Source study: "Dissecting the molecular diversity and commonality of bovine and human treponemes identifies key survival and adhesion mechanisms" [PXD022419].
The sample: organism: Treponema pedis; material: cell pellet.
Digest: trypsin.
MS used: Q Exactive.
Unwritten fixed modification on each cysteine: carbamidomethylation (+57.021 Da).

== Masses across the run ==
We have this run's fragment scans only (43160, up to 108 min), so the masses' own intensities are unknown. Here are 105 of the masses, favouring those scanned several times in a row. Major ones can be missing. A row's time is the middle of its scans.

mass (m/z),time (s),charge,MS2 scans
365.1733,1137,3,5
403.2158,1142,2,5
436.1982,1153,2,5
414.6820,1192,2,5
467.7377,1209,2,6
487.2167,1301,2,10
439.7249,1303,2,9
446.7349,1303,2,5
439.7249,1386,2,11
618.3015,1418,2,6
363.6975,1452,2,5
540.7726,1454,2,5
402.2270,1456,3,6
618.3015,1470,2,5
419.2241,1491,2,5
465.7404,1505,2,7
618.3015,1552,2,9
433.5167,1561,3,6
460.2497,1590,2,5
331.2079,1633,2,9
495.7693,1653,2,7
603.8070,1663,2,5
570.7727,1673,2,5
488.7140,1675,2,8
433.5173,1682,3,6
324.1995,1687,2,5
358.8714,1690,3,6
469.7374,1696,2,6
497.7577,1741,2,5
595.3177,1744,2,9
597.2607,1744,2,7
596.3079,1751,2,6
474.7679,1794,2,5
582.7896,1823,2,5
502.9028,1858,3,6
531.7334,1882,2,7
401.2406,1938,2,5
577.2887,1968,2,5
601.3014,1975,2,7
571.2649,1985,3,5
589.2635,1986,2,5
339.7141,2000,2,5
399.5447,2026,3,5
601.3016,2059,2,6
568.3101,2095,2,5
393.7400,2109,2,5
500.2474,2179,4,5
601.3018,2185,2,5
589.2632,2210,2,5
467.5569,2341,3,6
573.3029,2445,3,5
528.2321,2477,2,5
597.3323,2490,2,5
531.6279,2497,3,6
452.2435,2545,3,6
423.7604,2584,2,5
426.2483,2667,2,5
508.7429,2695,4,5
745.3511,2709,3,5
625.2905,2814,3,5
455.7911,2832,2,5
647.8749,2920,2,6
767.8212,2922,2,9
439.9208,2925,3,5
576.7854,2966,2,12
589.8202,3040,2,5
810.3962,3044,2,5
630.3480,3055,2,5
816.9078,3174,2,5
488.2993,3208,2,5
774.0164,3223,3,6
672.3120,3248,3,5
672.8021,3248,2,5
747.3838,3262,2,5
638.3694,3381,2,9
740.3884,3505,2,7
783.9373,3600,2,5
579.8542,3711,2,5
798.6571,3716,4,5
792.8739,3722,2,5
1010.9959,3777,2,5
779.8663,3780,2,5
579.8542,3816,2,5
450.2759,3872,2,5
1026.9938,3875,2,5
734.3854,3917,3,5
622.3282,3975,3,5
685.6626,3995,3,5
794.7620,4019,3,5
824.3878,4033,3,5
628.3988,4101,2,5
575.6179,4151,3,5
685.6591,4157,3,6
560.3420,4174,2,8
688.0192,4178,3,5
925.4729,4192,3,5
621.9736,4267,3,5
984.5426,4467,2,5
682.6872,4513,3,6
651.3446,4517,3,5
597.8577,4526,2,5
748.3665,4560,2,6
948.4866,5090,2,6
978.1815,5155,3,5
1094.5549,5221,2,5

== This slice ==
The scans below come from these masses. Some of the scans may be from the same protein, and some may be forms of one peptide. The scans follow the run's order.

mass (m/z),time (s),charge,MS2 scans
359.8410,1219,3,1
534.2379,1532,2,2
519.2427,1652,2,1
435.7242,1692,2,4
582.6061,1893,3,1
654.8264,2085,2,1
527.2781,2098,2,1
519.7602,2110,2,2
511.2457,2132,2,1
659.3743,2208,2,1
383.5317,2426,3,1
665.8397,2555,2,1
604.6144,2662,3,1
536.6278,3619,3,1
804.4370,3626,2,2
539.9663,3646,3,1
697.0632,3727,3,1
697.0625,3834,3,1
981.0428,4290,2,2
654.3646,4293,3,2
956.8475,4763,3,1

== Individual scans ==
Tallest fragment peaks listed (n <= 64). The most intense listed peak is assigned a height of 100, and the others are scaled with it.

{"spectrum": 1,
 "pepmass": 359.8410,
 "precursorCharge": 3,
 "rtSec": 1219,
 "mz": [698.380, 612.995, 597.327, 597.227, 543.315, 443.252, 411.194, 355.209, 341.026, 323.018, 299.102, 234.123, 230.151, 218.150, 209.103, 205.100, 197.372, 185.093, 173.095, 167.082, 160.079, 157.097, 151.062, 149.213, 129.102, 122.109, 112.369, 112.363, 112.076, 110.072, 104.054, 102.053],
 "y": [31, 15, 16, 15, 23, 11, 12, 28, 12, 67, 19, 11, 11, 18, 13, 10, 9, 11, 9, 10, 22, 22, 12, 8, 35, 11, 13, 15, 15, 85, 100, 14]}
Proposed sequence: MTM(+15.99)TEIHAK, probability 0.40; or M(+15.99)TMTEIHAK, probability 0.20
Same sequence; the site is what is uncertain.
Source protein: DNA-directed RNA polymerase subunit alpha (rpoA, S6A255, Treponema pedis), if the peptide is right
Marked peaks under the best match:
ion	m/z
immonium M	104.054
immonium H	110.072
y1-H2O	129.102
y6	698.380
y3	355.209
y2	218.150
y5	597.327
immonium E	102.053
int. HA	209.103
a2	205.100

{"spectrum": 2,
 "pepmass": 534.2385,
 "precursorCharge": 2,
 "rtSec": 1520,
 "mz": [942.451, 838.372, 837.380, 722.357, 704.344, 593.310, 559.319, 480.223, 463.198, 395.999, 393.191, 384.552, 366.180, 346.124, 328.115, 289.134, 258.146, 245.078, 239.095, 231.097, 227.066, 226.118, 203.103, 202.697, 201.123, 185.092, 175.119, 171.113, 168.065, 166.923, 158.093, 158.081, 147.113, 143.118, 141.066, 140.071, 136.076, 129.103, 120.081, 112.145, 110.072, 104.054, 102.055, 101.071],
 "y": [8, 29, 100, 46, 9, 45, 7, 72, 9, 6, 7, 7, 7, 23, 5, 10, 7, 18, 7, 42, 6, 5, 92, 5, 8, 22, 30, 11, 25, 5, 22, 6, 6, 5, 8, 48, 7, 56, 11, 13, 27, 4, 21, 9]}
Proposed sequence: TEDEISSMR, probability 0.99
Source protein: DNA-directed RNA polymerase subunit alpha (rpoA, S6A255, Treponema pedis)
Marked peaks:
ion	m/z
y7	837.380
a2	203.103
y4	480.223
y6	722.357
y5	593.310
b2	231.097
y1	175.119
b3	346.124
y1-NH3	158.093
immonium E	102.055
int. ED	245.078
y2-NH3	289.134
y6-H2O	704.344
y4-NH3	463.198
int. IS	201.123
y3	393.191
int. ED-H2O	227.066
b3-H2O	328.115
immonium M	104.054

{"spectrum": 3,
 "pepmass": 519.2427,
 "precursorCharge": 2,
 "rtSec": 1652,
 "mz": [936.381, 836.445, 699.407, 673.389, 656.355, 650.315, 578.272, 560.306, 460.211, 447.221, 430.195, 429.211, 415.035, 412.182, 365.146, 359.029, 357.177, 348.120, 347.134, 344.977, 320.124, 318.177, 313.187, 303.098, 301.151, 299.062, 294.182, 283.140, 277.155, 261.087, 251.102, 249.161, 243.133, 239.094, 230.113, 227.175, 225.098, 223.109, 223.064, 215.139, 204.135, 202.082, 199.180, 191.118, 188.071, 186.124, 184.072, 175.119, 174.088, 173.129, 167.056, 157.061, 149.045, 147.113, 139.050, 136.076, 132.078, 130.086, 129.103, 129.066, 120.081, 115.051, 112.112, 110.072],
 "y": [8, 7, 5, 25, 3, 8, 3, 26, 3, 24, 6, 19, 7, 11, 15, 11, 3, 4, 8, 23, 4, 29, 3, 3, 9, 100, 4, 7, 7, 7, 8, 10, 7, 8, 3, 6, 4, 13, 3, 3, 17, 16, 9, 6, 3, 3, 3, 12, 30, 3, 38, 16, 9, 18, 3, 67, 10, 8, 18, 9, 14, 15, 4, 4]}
Proposed sequence: NCLDM(+15.99)AGIK, probability 0.90
Source protein: DNA-directed RNA polymerase subunit alpha (rpoA, S6A255, Treponema pedis)
Marked peaks:
ion	m/z
y1	147.113
y1-H2O	129.103
y6	650.315
y1-NH3	130.086
y7-CH4SO	699.407
Further peaks fit a co-eluting peptide: NSYLIENGK (2+), giving b2 202.082, y2 204.135, y3 318.177, b3 365.146, y4 447.221, y5 560.306, y6 673.389

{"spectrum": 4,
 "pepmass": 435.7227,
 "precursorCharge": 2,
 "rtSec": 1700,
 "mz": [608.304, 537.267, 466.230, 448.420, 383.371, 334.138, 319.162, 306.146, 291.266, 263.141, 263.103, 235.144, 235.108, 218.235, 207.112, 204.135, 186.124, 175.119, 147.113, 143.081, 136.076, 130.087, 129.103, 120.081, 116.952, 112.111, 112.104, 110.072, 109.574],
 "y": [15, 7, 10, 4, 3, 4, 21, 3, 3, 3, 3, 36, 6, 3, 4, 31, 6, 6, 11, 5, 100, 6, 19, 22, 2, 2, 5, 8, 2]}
Proposed sequence: VYAAFDGK, probability 0.99
Source protein: P-type Zn(2+) transporter (cadA, S5ZWR5, Treponema pedis)
Marked peaks:
ion	m/z
immonium Y	136.076
a2	235.144
y2	204.135
immonium F	120.081
y3	319.162
y1-H2O	129.103
y6	608.304
y1	147.113
y4	466.230
y5	537.267
int. YA	235.108
y2-H2O	186.124
y1-NH3	130.087
int. AA	143.081
int. YA-CO	207.112
int. AFD	334.138
b2	263.141
int. YAA	306.146
int. FD	263.103

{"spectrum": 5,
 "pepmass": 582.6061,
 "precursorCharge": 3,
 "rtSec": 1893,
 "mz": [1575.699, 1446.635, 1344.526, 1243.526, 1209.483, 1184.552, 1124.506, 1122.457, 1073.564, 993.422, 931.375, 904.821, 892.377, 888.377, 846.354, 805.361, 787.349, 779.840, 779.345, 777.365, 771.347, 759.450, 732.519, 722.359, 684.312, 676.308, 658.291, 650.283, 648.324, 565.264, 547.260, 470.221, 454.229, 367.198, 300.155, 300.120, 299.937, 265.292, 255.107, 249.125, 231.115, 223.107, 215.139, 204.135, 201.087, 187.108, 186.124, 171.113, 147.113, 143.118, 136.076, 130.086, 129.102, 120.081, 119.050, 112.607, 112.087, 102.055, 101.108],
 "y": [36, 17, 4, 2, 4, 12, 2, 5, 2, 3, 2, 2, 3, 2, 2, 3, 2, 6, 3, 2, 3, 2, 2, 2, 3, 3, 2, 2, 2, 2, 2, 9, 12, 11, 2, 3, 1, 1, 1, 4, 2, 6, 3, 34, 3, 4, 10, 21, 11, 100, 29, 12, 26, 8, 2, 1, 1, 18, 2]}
Proposed sequence: GLEFDRQESTESYGK, probability 0.99
Source protein: DNA-directed RNA polymerase subunit alpha (rpoA, S6A255, Treponema pedis)
Marked peaks:
ion	m/z
a2	143.118
y13	1575.699
y2	204.135
immonium Y	136.076
y1-H2O	129.102
b2	171.113
immonium E	102.055
y12	1446.635
y10	1184.552
y1-NH3	130.086
y4	454.229
y1	147.113
y3	367.198
y2-H2O	186.124
immonium F	120.081
y13-NH3++	779.840
y2-NH3	187.108
y6	684.312
y7	771.347
y13-H2O++	779.345
y5-H2O	565.264
immonium K	101.108
y11++	650.283
int. FDRQ	547.260
b3	300.155
immonium R-NH3	112.087

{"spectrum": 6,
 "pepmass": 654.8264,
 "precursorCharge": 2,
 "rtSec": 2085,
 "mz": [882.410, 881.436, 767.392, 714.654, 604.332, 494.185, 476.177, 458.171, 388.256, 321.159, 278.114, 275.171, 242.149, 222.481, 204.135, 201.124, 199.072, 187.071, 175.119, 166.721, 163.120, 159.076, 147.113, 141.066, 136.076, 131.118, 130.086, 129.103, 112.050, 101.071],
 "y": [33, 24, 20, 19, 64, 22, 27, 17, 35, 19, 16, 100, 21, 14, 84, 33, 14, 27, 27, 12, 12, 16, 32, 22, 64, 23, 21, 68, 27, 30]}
Proposed sequence: ADIQNYSEIAGK, probability 0.99
Source protein: P-type Zn(2+) transporter (cadA, S5ZWR5, Treponema pedis)
Marked peaks:
ion	m/z
y3	275.171
y2	204.135
y1-H2O	129.103
immonium Y	136.076
y6	604.332
y4	388.256
y1	147.113
immonium Q	101.071
b2	187.071
y8	881.436
int. NYSE	494.185
y1-NH3	130.086
int. IQ	242.149
y7	767.392
a2	159.076
int. NY	278.114

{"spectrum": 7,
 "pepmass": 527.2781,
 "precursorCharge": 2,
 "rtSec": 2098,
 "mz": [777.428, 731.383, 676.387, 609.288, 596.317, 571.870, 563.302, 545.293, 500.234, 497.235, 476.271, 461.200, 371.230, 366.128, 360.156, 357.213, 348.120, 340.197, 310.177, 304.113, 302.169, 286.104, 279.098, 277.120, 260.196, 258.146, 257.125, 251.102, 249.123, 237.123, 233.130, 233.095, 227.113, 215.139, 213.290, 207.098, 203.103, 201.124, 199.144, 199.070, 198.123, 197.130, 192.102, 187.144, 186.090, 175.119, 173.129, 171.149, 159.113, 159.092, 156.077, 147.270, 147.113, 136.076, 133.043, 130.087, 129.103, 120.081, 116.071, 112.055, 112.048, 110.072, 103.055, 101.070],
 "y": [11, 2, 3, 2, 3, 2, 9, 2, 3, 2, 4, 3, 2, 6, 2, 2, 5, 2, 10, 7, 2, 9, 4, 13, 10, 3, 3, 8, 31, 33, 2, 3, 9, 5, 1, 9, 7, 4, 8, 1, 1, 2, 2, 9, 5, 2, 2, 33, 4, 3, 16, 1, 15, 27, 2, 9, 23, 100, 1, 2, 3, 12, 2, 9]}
Proposed sequence: FETISSEIK, probability 0.99
Source protein: P-type Zn(2+) transporter (cadA, S5ZWR5, Treponema pedis)
Marked peaks:
ion	m/z
immonium F	120.081
a2	249.123
y1-H2O	129.103
y1	147.113
b2	277.120
y7	777.428
y2	260.196
y1-NH3	130.087
int. SSE-H2O	286.104
y5	563.302
int. SSE	304.113
y4	476.271
y6	676.387
y5-H2O	545.293
int. TIS	302.169
y3-H2O	371.230
b3-H2O	360.156

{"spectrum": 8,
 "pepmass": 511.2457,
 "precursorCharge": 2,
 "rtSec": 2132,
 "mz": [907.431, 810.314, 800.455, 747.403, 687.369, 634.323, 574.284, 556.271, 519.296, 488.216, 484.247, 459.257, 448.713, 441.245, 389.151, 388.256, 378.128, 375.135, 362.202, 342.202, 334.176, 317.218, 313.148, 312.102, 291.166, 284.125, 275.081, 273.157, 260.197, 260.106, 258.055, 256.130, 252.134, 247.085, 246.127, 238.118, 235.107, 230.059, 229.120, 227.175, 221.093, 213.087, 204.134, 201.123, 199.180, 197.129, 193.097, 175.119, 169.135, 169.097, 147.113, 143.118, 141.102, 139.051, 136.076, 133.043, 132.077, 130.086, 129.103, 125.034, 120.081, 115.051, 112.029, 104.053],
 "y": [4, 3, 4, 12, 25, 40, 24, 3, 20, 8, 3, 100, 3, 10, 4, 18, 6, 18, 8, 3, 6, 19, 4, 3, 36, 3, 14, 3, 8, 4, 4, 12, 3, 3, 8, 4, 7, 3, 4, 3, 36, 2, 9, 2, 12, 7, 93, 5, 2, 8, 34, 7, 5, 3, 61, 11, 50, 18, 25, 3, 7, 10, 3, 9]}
Proposed sequence: NCLDMAGIK, probability 0.99
Source protein: DNA-directed RNA polymerase subunit alpha (rpoA, S6A255, Treponema pedis)
Marked peaks:
ion	m/z
y6	634.323
y1	147.113
y1-H2O	129.103
y5	519.296
y3	317.218
int. DMAG	375.135
y1-NH3	130.086
y4	388.256
b2	275.081
y7	747.403
immonium C(cam)	133.043
immonium M	104.053
y2	260.197
y8	907.431
int. MAG	260.106
b2-NH3	258.055
int. CLD	389.151
a2	247.085
Further peaks fit a co-eluting peptide: GYIIDPASGK (2+), giving y2 204.134, b2 221.093, y3 291.166, b3 334.176, y4 362.202, y5 459.257, y6 574.284, y7 687.369, y8 800.455

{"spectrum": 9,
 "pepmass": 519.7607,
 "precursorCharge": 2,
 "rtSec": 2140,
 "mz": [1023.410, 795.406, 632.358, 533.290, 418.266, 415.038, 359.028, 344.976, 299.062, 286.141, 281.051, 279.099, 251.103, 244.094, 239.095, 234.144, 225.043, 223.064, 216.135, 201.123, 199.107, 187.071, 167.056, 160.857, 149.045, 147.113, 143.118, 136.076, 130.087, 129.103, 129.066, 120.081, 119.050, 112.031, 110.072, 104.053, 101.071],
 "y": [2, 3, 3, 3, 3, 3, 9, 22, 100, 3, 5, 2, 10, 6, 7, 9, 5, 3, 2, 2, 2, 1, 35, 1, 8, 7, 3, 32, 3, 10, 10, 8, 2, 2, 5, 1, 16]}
Proposed sequence: GADYVDALSK, probability 0.99
Source protein: P-type Zn(2+) transporter (cadA, S5ZWR5, Treponema pedis)
Marked peaks:
ion	m/z
immonium Y	136.076
a2	101.071
y1-H2O	129.103
b2	129.066
y2	234.144
y1	147.113
b3	244.094
y1-NH3	130.087
y5	533.290
int. VDA	286.141
y4	418.266
y6	632.358
y2-H2O	216.135

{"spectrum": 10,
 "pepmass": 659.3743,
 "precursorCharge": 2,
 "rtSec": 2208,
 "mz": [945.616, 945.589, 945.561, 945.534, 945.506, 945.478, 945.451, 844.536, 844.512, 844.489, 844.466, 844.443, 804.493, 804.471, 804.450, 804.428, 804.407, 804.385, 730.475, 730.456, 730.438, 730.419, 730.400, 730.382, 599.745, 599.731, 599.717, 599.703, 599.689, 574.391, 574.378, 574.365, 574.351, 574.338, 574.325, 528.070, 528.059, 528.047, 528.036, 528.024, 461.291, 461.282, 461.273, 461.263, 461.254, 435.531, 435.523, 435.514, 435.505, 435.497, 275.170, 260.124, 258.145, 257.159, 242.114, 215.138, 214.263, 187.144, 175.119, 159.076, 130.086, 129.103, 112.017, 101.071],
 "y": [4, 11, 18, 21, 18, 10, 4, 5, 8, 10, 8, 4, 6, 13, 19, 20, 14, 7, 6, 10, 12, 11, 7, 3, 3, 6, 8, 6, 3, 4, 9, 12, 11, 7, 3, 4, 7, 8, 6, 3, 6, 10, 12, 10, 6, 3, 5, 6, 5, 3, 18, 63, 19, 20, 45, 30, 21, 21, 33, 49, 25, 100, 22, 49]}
Proposed sequence: TGTLTNGVLSVQK, probability 0.99
Source protein: P-type Zn(2+) transporter (cadA, S5ZWR5, Treponema pedis)
Marked peaks:
ion	m/z
y1-H2O	129.103
b3	260.124
immonium Q	101.071
b2	159.076
b3-H2O	242.114
y1-NH3	130.086
y9	945.534
y2-H2O	257.159
y2-NH3	258.145
y2	275.170
y7	730.438
y4	461.273
y5	574.351
y8	844.489

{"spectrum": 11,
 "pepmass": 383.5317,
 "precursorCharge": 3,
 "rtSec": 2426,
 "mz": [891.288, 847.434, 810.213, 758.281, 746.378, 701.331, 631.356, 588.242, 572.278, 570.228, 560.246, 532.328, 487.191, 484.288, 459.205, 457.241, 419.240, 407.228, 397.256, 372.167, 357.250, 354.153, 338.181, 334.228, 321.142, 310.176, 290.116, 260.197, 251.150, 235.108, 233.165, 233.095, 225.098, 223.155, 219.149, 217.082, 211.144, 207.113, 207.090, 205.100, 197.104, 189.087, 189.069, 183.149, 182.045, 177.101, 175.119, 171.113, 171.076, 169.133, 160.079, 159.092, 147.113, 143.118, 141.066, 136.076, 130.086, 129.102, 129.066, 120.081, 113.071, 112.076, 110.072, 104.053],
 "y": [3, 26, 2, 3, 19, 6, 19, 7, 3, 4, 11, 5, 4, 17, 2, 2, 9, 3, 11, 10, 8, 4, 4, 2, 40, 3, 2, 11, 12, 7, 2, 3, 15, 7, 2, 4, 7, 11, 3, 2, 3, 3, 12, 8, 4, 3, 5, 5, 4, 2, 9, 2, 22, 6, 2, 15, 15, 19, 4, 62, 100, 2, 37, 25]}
Proposed sequence: LGMTDFSHLK, probability 0.99
Source protein: DNA-directed RNA polymerase subunit alpha (rpoA, S6A255, Treponema pedis)
Marked peaks:
ion	m/z
immonium F	120.081
immonium H	110.072
y7	847.434
immonium M	104.053
y1	147.113
y5	631.356
y1-H2O	129.102
y6	746.378
y4	484.288
int. SH	225.098
y1-NH3	130.086
int. GM	189.069
int. HL	251.150
int. FS-CO	207.113
y3	397.256
y2	260.197
int. FSH	372.167
int. FS	235.108
int. HL-CO	223.155
a2	143.118
b2	171.113
int. DFSH	487.191
int. FSH-H2O	354.153
int. TD	217.082
int. SHL	338.181
int. TD-CO	189.087
int. MT	233.095
int. SH-CO	197.104
int. MT-CO	205.100
int. GMT	290.116

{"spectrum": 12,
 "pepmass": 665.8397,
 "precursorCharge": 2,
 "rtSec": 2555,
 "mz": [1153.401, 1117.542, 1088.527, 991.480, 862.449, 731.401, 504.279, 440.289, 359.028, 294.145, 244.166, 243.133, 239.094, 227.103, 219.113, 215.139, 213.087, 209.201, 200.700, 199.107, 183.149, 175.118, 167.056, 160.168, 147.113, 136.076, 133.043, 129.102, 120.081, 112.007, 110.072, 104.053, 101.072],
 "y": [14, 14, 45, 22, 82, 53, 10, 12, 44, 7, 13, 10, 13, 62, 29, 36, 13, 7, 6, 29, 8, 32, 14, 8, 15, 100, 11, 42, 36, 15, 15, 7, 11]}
Proposed sequence: IEPEMSGVEALR, probability 0.90
Source protein: TetR family transcriptional regulator (TPE_2752, S6A9A3, Treponema pedis)
Marked peaks:
ion	m/z
y8	862.449
y7	731.401
y10	1088.527
a2	215.139
y1	175.118
y9	991.480
b2	243.133
immonium M	104.053

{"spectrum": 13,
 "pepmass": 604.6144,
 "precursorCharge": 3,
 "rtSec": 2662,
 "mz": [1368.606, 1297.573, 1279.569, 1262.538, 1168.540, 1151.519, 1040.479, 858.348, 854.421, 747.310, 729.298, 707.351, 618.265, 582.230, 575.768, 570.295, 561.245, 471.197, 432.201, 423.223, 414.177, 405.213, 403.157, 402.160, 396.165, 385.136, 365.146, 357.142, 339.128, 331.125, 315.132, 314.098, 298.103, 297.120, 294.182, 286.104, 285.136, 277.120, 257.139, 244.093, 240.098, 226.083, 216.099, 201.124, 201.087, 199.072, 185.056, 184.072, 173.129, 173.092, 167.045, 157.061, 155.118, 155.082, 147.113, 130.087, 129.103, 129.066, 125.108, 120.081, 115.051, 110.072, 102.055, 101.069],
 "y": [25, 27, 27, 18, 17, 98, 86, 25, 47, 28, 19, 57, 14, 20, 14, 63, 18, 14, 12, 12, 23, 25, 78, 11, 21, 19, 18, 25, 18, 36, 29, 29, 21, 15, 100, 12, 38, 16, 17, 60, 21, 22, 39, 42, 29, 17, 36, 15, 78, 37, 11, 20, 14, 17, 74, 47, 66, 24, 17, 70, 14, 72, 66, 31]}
Proposed sequence: LSNEAEQGEFHFEFK, probability 0.99
Source protein: DNA-directed RNA polymerase subunit alpha (rpoA, S6A255, Treponema pedis)
Marked peaks:
ion	m/z
y2	294.182
y9-NH3	1151.519
y8	1040.479
a2	173.129
y1	147.113
immonium H	110.072
immonium F	120.081
y1-H2O	129.103
immonium E	102.055
y4	570.295
int. NE	244.093
y5	707.351
y6	854.421
y1-NH3	130.087
b2	201.124
int. NE-CO	216.099
int. FH	285.136
int. EA-CO	173.092
int. SNE	331.125
immonium Q	101.069
int. EA	201.087
int. NEA	315.132
y10-H2O	1279.569
y10	1297.573
y11	1368.606
y3-H2O	405.213
int. EFH	414.177
int. NE-H2O	226.083
int. EFH-H2O	396.165
int. EFHF	561.245
y9	1168.540
int. FH-CO	257.139
int. EF	277.120
int. NEA-H2O	297.120
y9-H2O++	575.768
int. GEFH	471.197
int. FHF	432.201
y3	423.223
int. SNEA	402.160

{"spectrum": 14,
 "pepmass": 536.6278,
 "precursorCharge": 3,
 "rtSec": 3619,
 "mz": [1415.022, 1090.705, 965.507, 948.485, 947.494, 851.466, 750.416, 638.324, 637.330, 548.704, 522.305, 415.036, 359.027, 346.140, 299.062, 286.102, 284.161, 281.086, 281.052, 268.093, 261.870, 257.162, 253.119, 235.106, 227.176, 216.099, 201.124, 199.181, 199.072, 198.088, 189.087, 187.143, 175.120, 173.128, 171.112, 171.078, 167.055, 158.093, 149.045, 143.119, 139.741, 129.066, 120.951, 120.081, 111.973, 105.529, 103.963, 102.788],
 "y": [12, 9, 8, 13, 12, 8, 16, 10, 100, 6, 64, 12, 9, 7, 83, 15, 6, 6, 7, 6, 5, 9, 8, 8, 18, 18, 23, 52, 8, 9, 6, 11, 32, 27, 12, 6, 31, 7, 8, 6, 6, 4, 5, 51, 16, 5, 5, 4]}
Proposed sequence: LLDTSINTLDFTVR, probability 0.99
Source protein: DNA-directed RNA polymerase subunit alpha (rpoA, S6A255, Treponema pedis)
Marked peaks:
ion	m/z
y5	637.330
y4	522.305
a2	199.181
immonium F	120.081
y1	175.120
int. SI-CO	173.128
int. SI	201.124
int. NT	216.099
b2	227.176
y6	750.416
y8-NH3	948.485
y8-H2O	947.494
y2-NH3	257.162
int. NT-H2O	198.088
y7	851.466
y8	965.507
y1-NH3	158.093
int. TS	189.087
int. TS-H2O	171.078

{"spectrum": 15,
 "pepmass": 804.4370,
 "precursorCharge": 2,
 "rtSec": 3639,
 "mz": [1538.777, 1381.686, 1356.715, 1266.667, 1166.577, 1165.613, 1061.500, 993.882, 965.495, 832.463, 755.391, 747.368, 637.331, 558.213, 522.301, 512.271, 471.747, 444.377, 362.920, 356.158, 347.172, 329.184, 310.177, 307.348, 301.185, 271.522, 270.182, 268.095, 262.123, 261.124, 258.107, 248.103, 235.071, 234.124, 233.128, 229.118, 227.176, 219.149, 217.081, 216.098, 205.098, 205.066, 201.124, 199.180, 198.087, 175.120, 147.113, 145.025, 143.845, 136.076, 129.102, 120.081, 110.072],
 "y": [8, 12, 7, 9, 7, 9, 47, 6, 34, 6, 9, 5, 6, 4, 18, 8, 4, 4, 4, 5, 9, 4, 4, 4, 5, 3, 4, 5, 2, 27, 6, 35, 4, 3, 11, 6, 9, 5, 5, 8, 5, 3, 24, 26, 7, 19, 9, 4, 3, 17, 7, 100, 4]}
The same neutral mass as scan 14, in a different charge state and at about the same time. Shared peaks include that scan's b2, y1, y4, y5 and y8.
Proposed sequence: LLDTSINTLDFTVR, probability 0.99
Source protein: DNA-directed RNA polymerase subunit alpha (rpoA, S6A255, Treponema pedis)
Marked peaks:
ion	m/z
immonium F	120.081
y8	965.495
a2	199.180
int. SI	201.124
y1	175.120
y4	522.301
y12	1381.686
b2	227.176
y11	1266.667
y10	1165.613
int. NT	216.098
b5-H2O	512.271
int. NT-H2O	198.087
int. LD	229.118
y5	637.331
int. DT	217.081
int. INT	329.184

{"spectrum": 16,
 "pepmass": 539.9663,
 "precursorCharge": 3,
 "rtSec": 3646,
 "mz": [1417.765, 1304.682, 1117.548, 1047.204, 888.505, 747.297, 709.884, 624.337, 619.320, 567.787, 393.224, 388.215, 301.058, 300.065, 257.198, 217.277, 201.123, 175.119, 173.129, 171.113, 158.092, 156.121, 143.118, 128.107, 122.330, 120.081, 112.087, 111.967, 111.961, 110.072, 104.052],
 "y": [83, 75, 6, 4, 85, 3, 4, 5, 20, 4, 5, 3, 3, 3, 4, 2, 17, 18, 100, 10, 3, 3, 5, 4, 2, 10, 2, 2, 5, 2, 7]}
Proposed sequence: SIIGLMDLRPEFAR, probability 0.99
Source protein: P-type Zn(2+) transporter (cadA, S5ZWR5, Treponema pedis)
Marked peaks:
ion	m/z
a2	173.129
y7	888.505
y12	1417.765
y11	1304.682
y5	619.320
y1	175.119
b2	201.123
int. IG	171.113
immonium F	120.081
immonium M	104.052
y9-NH3	1117.548
y3	393.224
y10++	624.337
int. IG-CO	143.118
y9++	567.787
y6++	388.215
y1-NH3	158.092
immonium R-NH3	112.087

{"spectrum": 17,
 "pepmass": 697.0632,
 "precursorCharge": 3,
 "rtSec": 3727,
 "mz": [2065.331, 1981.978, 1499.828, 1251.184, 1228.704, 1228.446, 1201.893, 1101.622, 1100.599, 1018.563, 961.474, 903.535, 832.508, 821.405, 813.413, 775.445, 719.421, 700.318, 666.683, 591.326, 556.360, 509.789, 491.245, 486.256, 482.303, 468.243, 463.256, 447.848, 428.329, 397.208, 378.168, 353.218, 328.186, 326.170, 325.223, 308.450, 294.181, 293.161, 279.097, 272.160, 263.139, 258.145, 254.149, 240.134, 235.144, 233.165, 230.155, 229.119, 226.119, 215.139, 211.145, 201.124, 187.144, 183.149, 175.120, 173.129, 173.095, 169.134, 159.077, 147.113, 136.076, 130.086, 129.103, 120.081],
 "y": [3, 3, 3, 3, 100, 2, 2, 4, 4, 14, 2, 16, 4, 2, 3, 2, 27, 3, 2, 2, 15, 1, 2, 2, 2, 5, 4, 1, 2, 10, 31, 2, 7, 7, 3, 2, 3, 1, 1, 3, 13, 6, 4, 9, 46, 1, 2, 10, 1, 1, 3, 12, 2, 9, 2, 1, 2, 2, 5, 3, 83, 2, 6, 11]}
Proposed sequence: YVDIVGTIPLDAIYGPVRK, probability 0.99
Source protein: DNA-directed RNA polymerase subunit alpha (rpoA, S6A255, Treponema pedis)
Marked peaks:
ion	m/z
y11	1228.704
immonium Y	136.076
a2	235.144
b3	378.168
y6	719.421
y8	903.535
y5	556.360
y9	1018.563
b2	263.139
int. DI-CO	201.124
int. PLDA	397.208
int. DI	229.119
int. VGT-H2O	240.134
int. IP-CO	183.149
int. VDI	328.186
int. PLD	326.170
y1-H2O	129.103
int. VGT	258.145
int. GT	159.077
int. GPV	254.149
a4	463.256
y7	832.508
y1	147.113
int. IP	211.145
int. GTI	272.160
y1-NH3	130.086
y4-NH3	482.303
b4	491.245
int. TI-CO	187.144
int. TI	215.139
y9++	509.789

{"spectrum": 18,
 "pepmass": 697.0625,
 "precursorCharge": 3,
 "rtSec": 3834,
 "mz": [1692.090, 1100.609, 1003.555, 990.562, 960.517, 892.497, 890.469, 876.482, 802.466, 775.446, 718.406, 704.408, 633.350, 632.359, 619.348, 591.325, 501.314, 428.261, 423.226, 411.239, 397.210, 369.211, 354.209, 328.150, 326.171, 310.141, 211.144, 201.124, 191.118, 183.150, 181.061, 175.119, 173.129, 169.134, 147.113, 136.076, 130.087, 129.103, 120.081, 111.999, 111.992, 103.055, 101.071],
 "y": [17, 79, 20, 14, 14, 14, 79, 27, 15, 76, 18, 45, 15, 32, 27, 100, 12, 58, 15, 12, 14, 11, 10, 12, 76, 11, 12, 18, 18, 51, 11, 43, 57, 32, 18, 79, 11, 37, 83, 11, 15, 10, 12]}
Proposed sequence: KYVDIVGTIPLDAIYGPVR, probability 0.99
Source protein: DNA-directed RNA polymerase subunit alpha (rpoA, S6A255, Treponema pedis)
Marked peaks:
ion	m/z
y5	591.325
y8	890.469
immonium Y	136.076
y10	1100.609
int. PLD	326.171
y4	428.261
int. IP-CO	183.150
y6	704.408
y1	175.119
b5	619.348
b8	876.482
y9	1003.555
b6	718.406
int. PLDA	397.210
int. IP	211.144
y4-NH3	411.239
int. GTIP	369.211
y3-NH3	354.209

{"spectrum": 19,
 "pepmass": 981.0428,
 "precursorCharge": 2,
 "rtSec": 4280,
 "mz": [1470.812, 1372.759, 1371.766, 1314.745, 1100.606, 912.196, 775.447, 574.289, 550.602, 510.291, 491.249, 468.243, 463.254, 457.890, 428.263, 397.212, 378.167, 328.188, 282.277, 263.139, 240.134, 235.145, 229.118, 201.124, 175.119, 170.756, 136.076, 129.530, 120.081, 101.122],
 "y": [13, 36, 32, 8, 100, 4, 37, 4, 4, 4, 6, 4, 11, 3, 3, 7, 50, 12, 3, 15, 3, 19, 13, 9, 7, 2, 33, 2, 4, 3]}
Compared with scan 18, this peptide measures about 128.09 Da lighter. Shared peaks include that scan's y1, y4 and y10. Shifted by that mass: that scan's b5 to 491.249 (b4 here).
Proposed sequence: YVDIVGTIPLDAIYGPVR, probability 0.99
Source protein: DNA-directed RNA polymerase subunit alpha (rpoA, S6A255, Treponema pedis)
Marked peaks:
ion	m/z
y10	1100.606
b3	378.167
y7	775.447
y13 isotope	1372.759
immonium Y	136.076
y13	1371.766
a2	235.145
b2	263.139
int. DI	229.118
int. VDI	328.188
a4	463.254
int. DI-CO	201.124
y12	1314.745
int. PLDA	397.212
y1	175.119
b4	491.249
int. PLDAI	510.291
y4	428.263

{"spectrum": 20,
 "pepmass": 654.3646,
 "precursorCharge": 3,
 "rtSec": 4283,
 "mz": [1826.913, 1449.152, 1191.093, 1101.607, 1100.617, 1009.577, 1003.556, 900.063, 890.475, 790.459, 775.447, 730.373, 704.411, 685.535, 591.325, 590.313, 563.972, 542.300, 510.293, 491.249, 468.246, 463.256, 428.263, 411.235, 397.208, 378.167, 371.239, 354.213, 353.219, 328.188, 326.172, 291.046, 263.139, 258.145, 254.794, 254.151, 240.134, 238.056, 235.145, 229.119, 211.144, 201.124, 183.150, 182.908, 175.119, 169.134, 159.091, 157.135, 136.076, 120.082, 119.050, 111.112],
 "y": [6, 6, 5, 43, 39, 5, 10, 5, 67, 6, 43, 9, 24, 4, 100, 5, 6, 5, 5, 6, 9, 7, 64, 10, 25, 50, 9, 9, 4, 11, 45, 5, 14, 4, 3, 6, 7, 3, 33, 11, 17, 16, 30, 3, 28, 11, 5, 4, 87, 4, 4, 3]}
The same neutral mass as scan 19, in a different charge state and at about the same time. Recurring here: that scan's b2, b3, b4, y1, y4, y7 and y10.
Proposed sequence: YVDIVGTIPLDAIYGPVR, probability 0.99
Source protein: DNA-directed RNA polymerase subunit alpha (rpoA, S6A255, Treponema pedis)
Marked peaks:
ion	m/z
y5	591.325
immonium Y	136.076
y8	890.475
y4	428.263
b3	378.167
int. PLD	326.172
y7	775.447
y10	1100.617
a2	235.145
int. IP-CO	183.150
y1	175.119
int. PLDA	397.208
y6	704.411
int. IP	211.144
int. DI-CO	201.124
b2	263.139
int. VDI	328.188
int. DI	229.119
y4-NH3	411.235
y9	1003.556
b7-H2O	730.373
y3-NH3	354.213
y3	371.239
int. VGT-H2O	240.134
a4	463.256
int. GPV	254.151
b4	491.249
int. PLDAI	510.293
b5	590.313
y10-NH3++	542.300
int. VGT	258.145

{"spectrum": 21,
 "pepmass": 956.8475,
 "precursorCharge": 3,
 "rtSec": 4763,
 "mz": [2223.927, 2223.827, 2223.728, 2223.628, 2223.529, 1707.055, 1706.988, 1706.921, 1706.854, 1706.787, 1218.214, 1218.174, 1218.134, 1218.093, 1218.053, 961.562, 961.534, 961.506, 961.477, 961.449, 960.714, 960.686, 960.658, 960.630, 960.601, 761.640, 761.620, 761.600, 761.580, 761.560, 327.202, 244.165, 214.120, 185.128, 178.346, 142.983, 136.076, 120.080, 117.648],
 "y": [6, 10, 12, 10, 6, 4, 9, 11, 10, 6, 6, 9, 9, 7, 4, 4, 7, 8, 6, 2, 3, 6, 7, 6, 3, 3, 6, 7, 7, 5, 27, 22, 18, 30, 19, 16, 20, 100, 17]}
Proposed sequence: unknown

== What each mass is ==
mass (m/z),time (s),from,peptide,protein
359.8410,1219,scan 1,MTM(+15.99)TEIHAK (only a guess),"rpoA, if the peptide is right"
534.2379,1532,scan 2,TEDEISSMR,rpoA
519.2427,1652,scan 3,NCLDM(+15.99)AGIK,rpoA
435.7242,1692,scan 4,VYAAFDGK,cadA
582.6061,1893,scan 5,GLEFDRQESTESYGK,rpoA
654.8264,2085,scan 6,ADIQNYSEIAGK,cadA
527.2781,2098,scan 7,FETISSEIK,cadA
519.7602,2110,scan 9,GADYVDALSK,cadA
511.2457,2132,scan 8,NCLDMAGIK,rpoA
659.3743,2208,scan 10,TGTLTNGVLSVQK,cadA
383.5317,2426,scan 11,LGMTDFSHLK,rpoA
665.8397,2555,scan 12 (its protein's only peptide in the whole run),IEPEMSGVEALR,TetR family transcriptional regulator (S6A9A3) (rests on one peptide)
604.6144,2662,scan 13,LSNEAEQGEFHFEFK,rpoA
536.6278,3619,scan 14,LLDTSINTLDFTVR,rpoA
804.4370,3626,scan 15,LLDTSINTLDFTVR,rpoA
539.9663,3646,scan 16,SIIGLMDLRPEFAR,cadA
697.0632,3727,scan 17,YVDIVGTIPLDAIYGPVRK,rpoA
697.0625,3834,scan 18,KYVDIVGTIPLDAIYGPVR,rpoA
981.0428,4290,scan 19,YVDIVGTIPLDAIYGPVR,rpoA
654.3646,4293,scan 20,YVDIVGTIPLDAIYGPVR,rpoA
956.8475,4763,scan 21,no label,-

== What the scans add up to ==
- Scans 2, 3, 5, 8, 11, 13, 14, 15, 17, 18, 19 and 20: 9 peptides of DNA-directed RNA polymerase subunit alpha (rpoA, S6A255, Treponema pedis). These scans cover residues 15-29, 105-119, 173-192, 265-278, 281-289, 298-306 and 327-336 of its 351 residues. Scan 1 may belong here too.
- Scans 4, 6, 7, 9, 10 and 16: 6 peptides of P-type Zn(2+) transporter (cadA, S5ZWR5, Treponema pedis). These scans cover residues 206-219, 412-421, 430-442, 500-511, 550-557 and 622-630 of its 750 residues.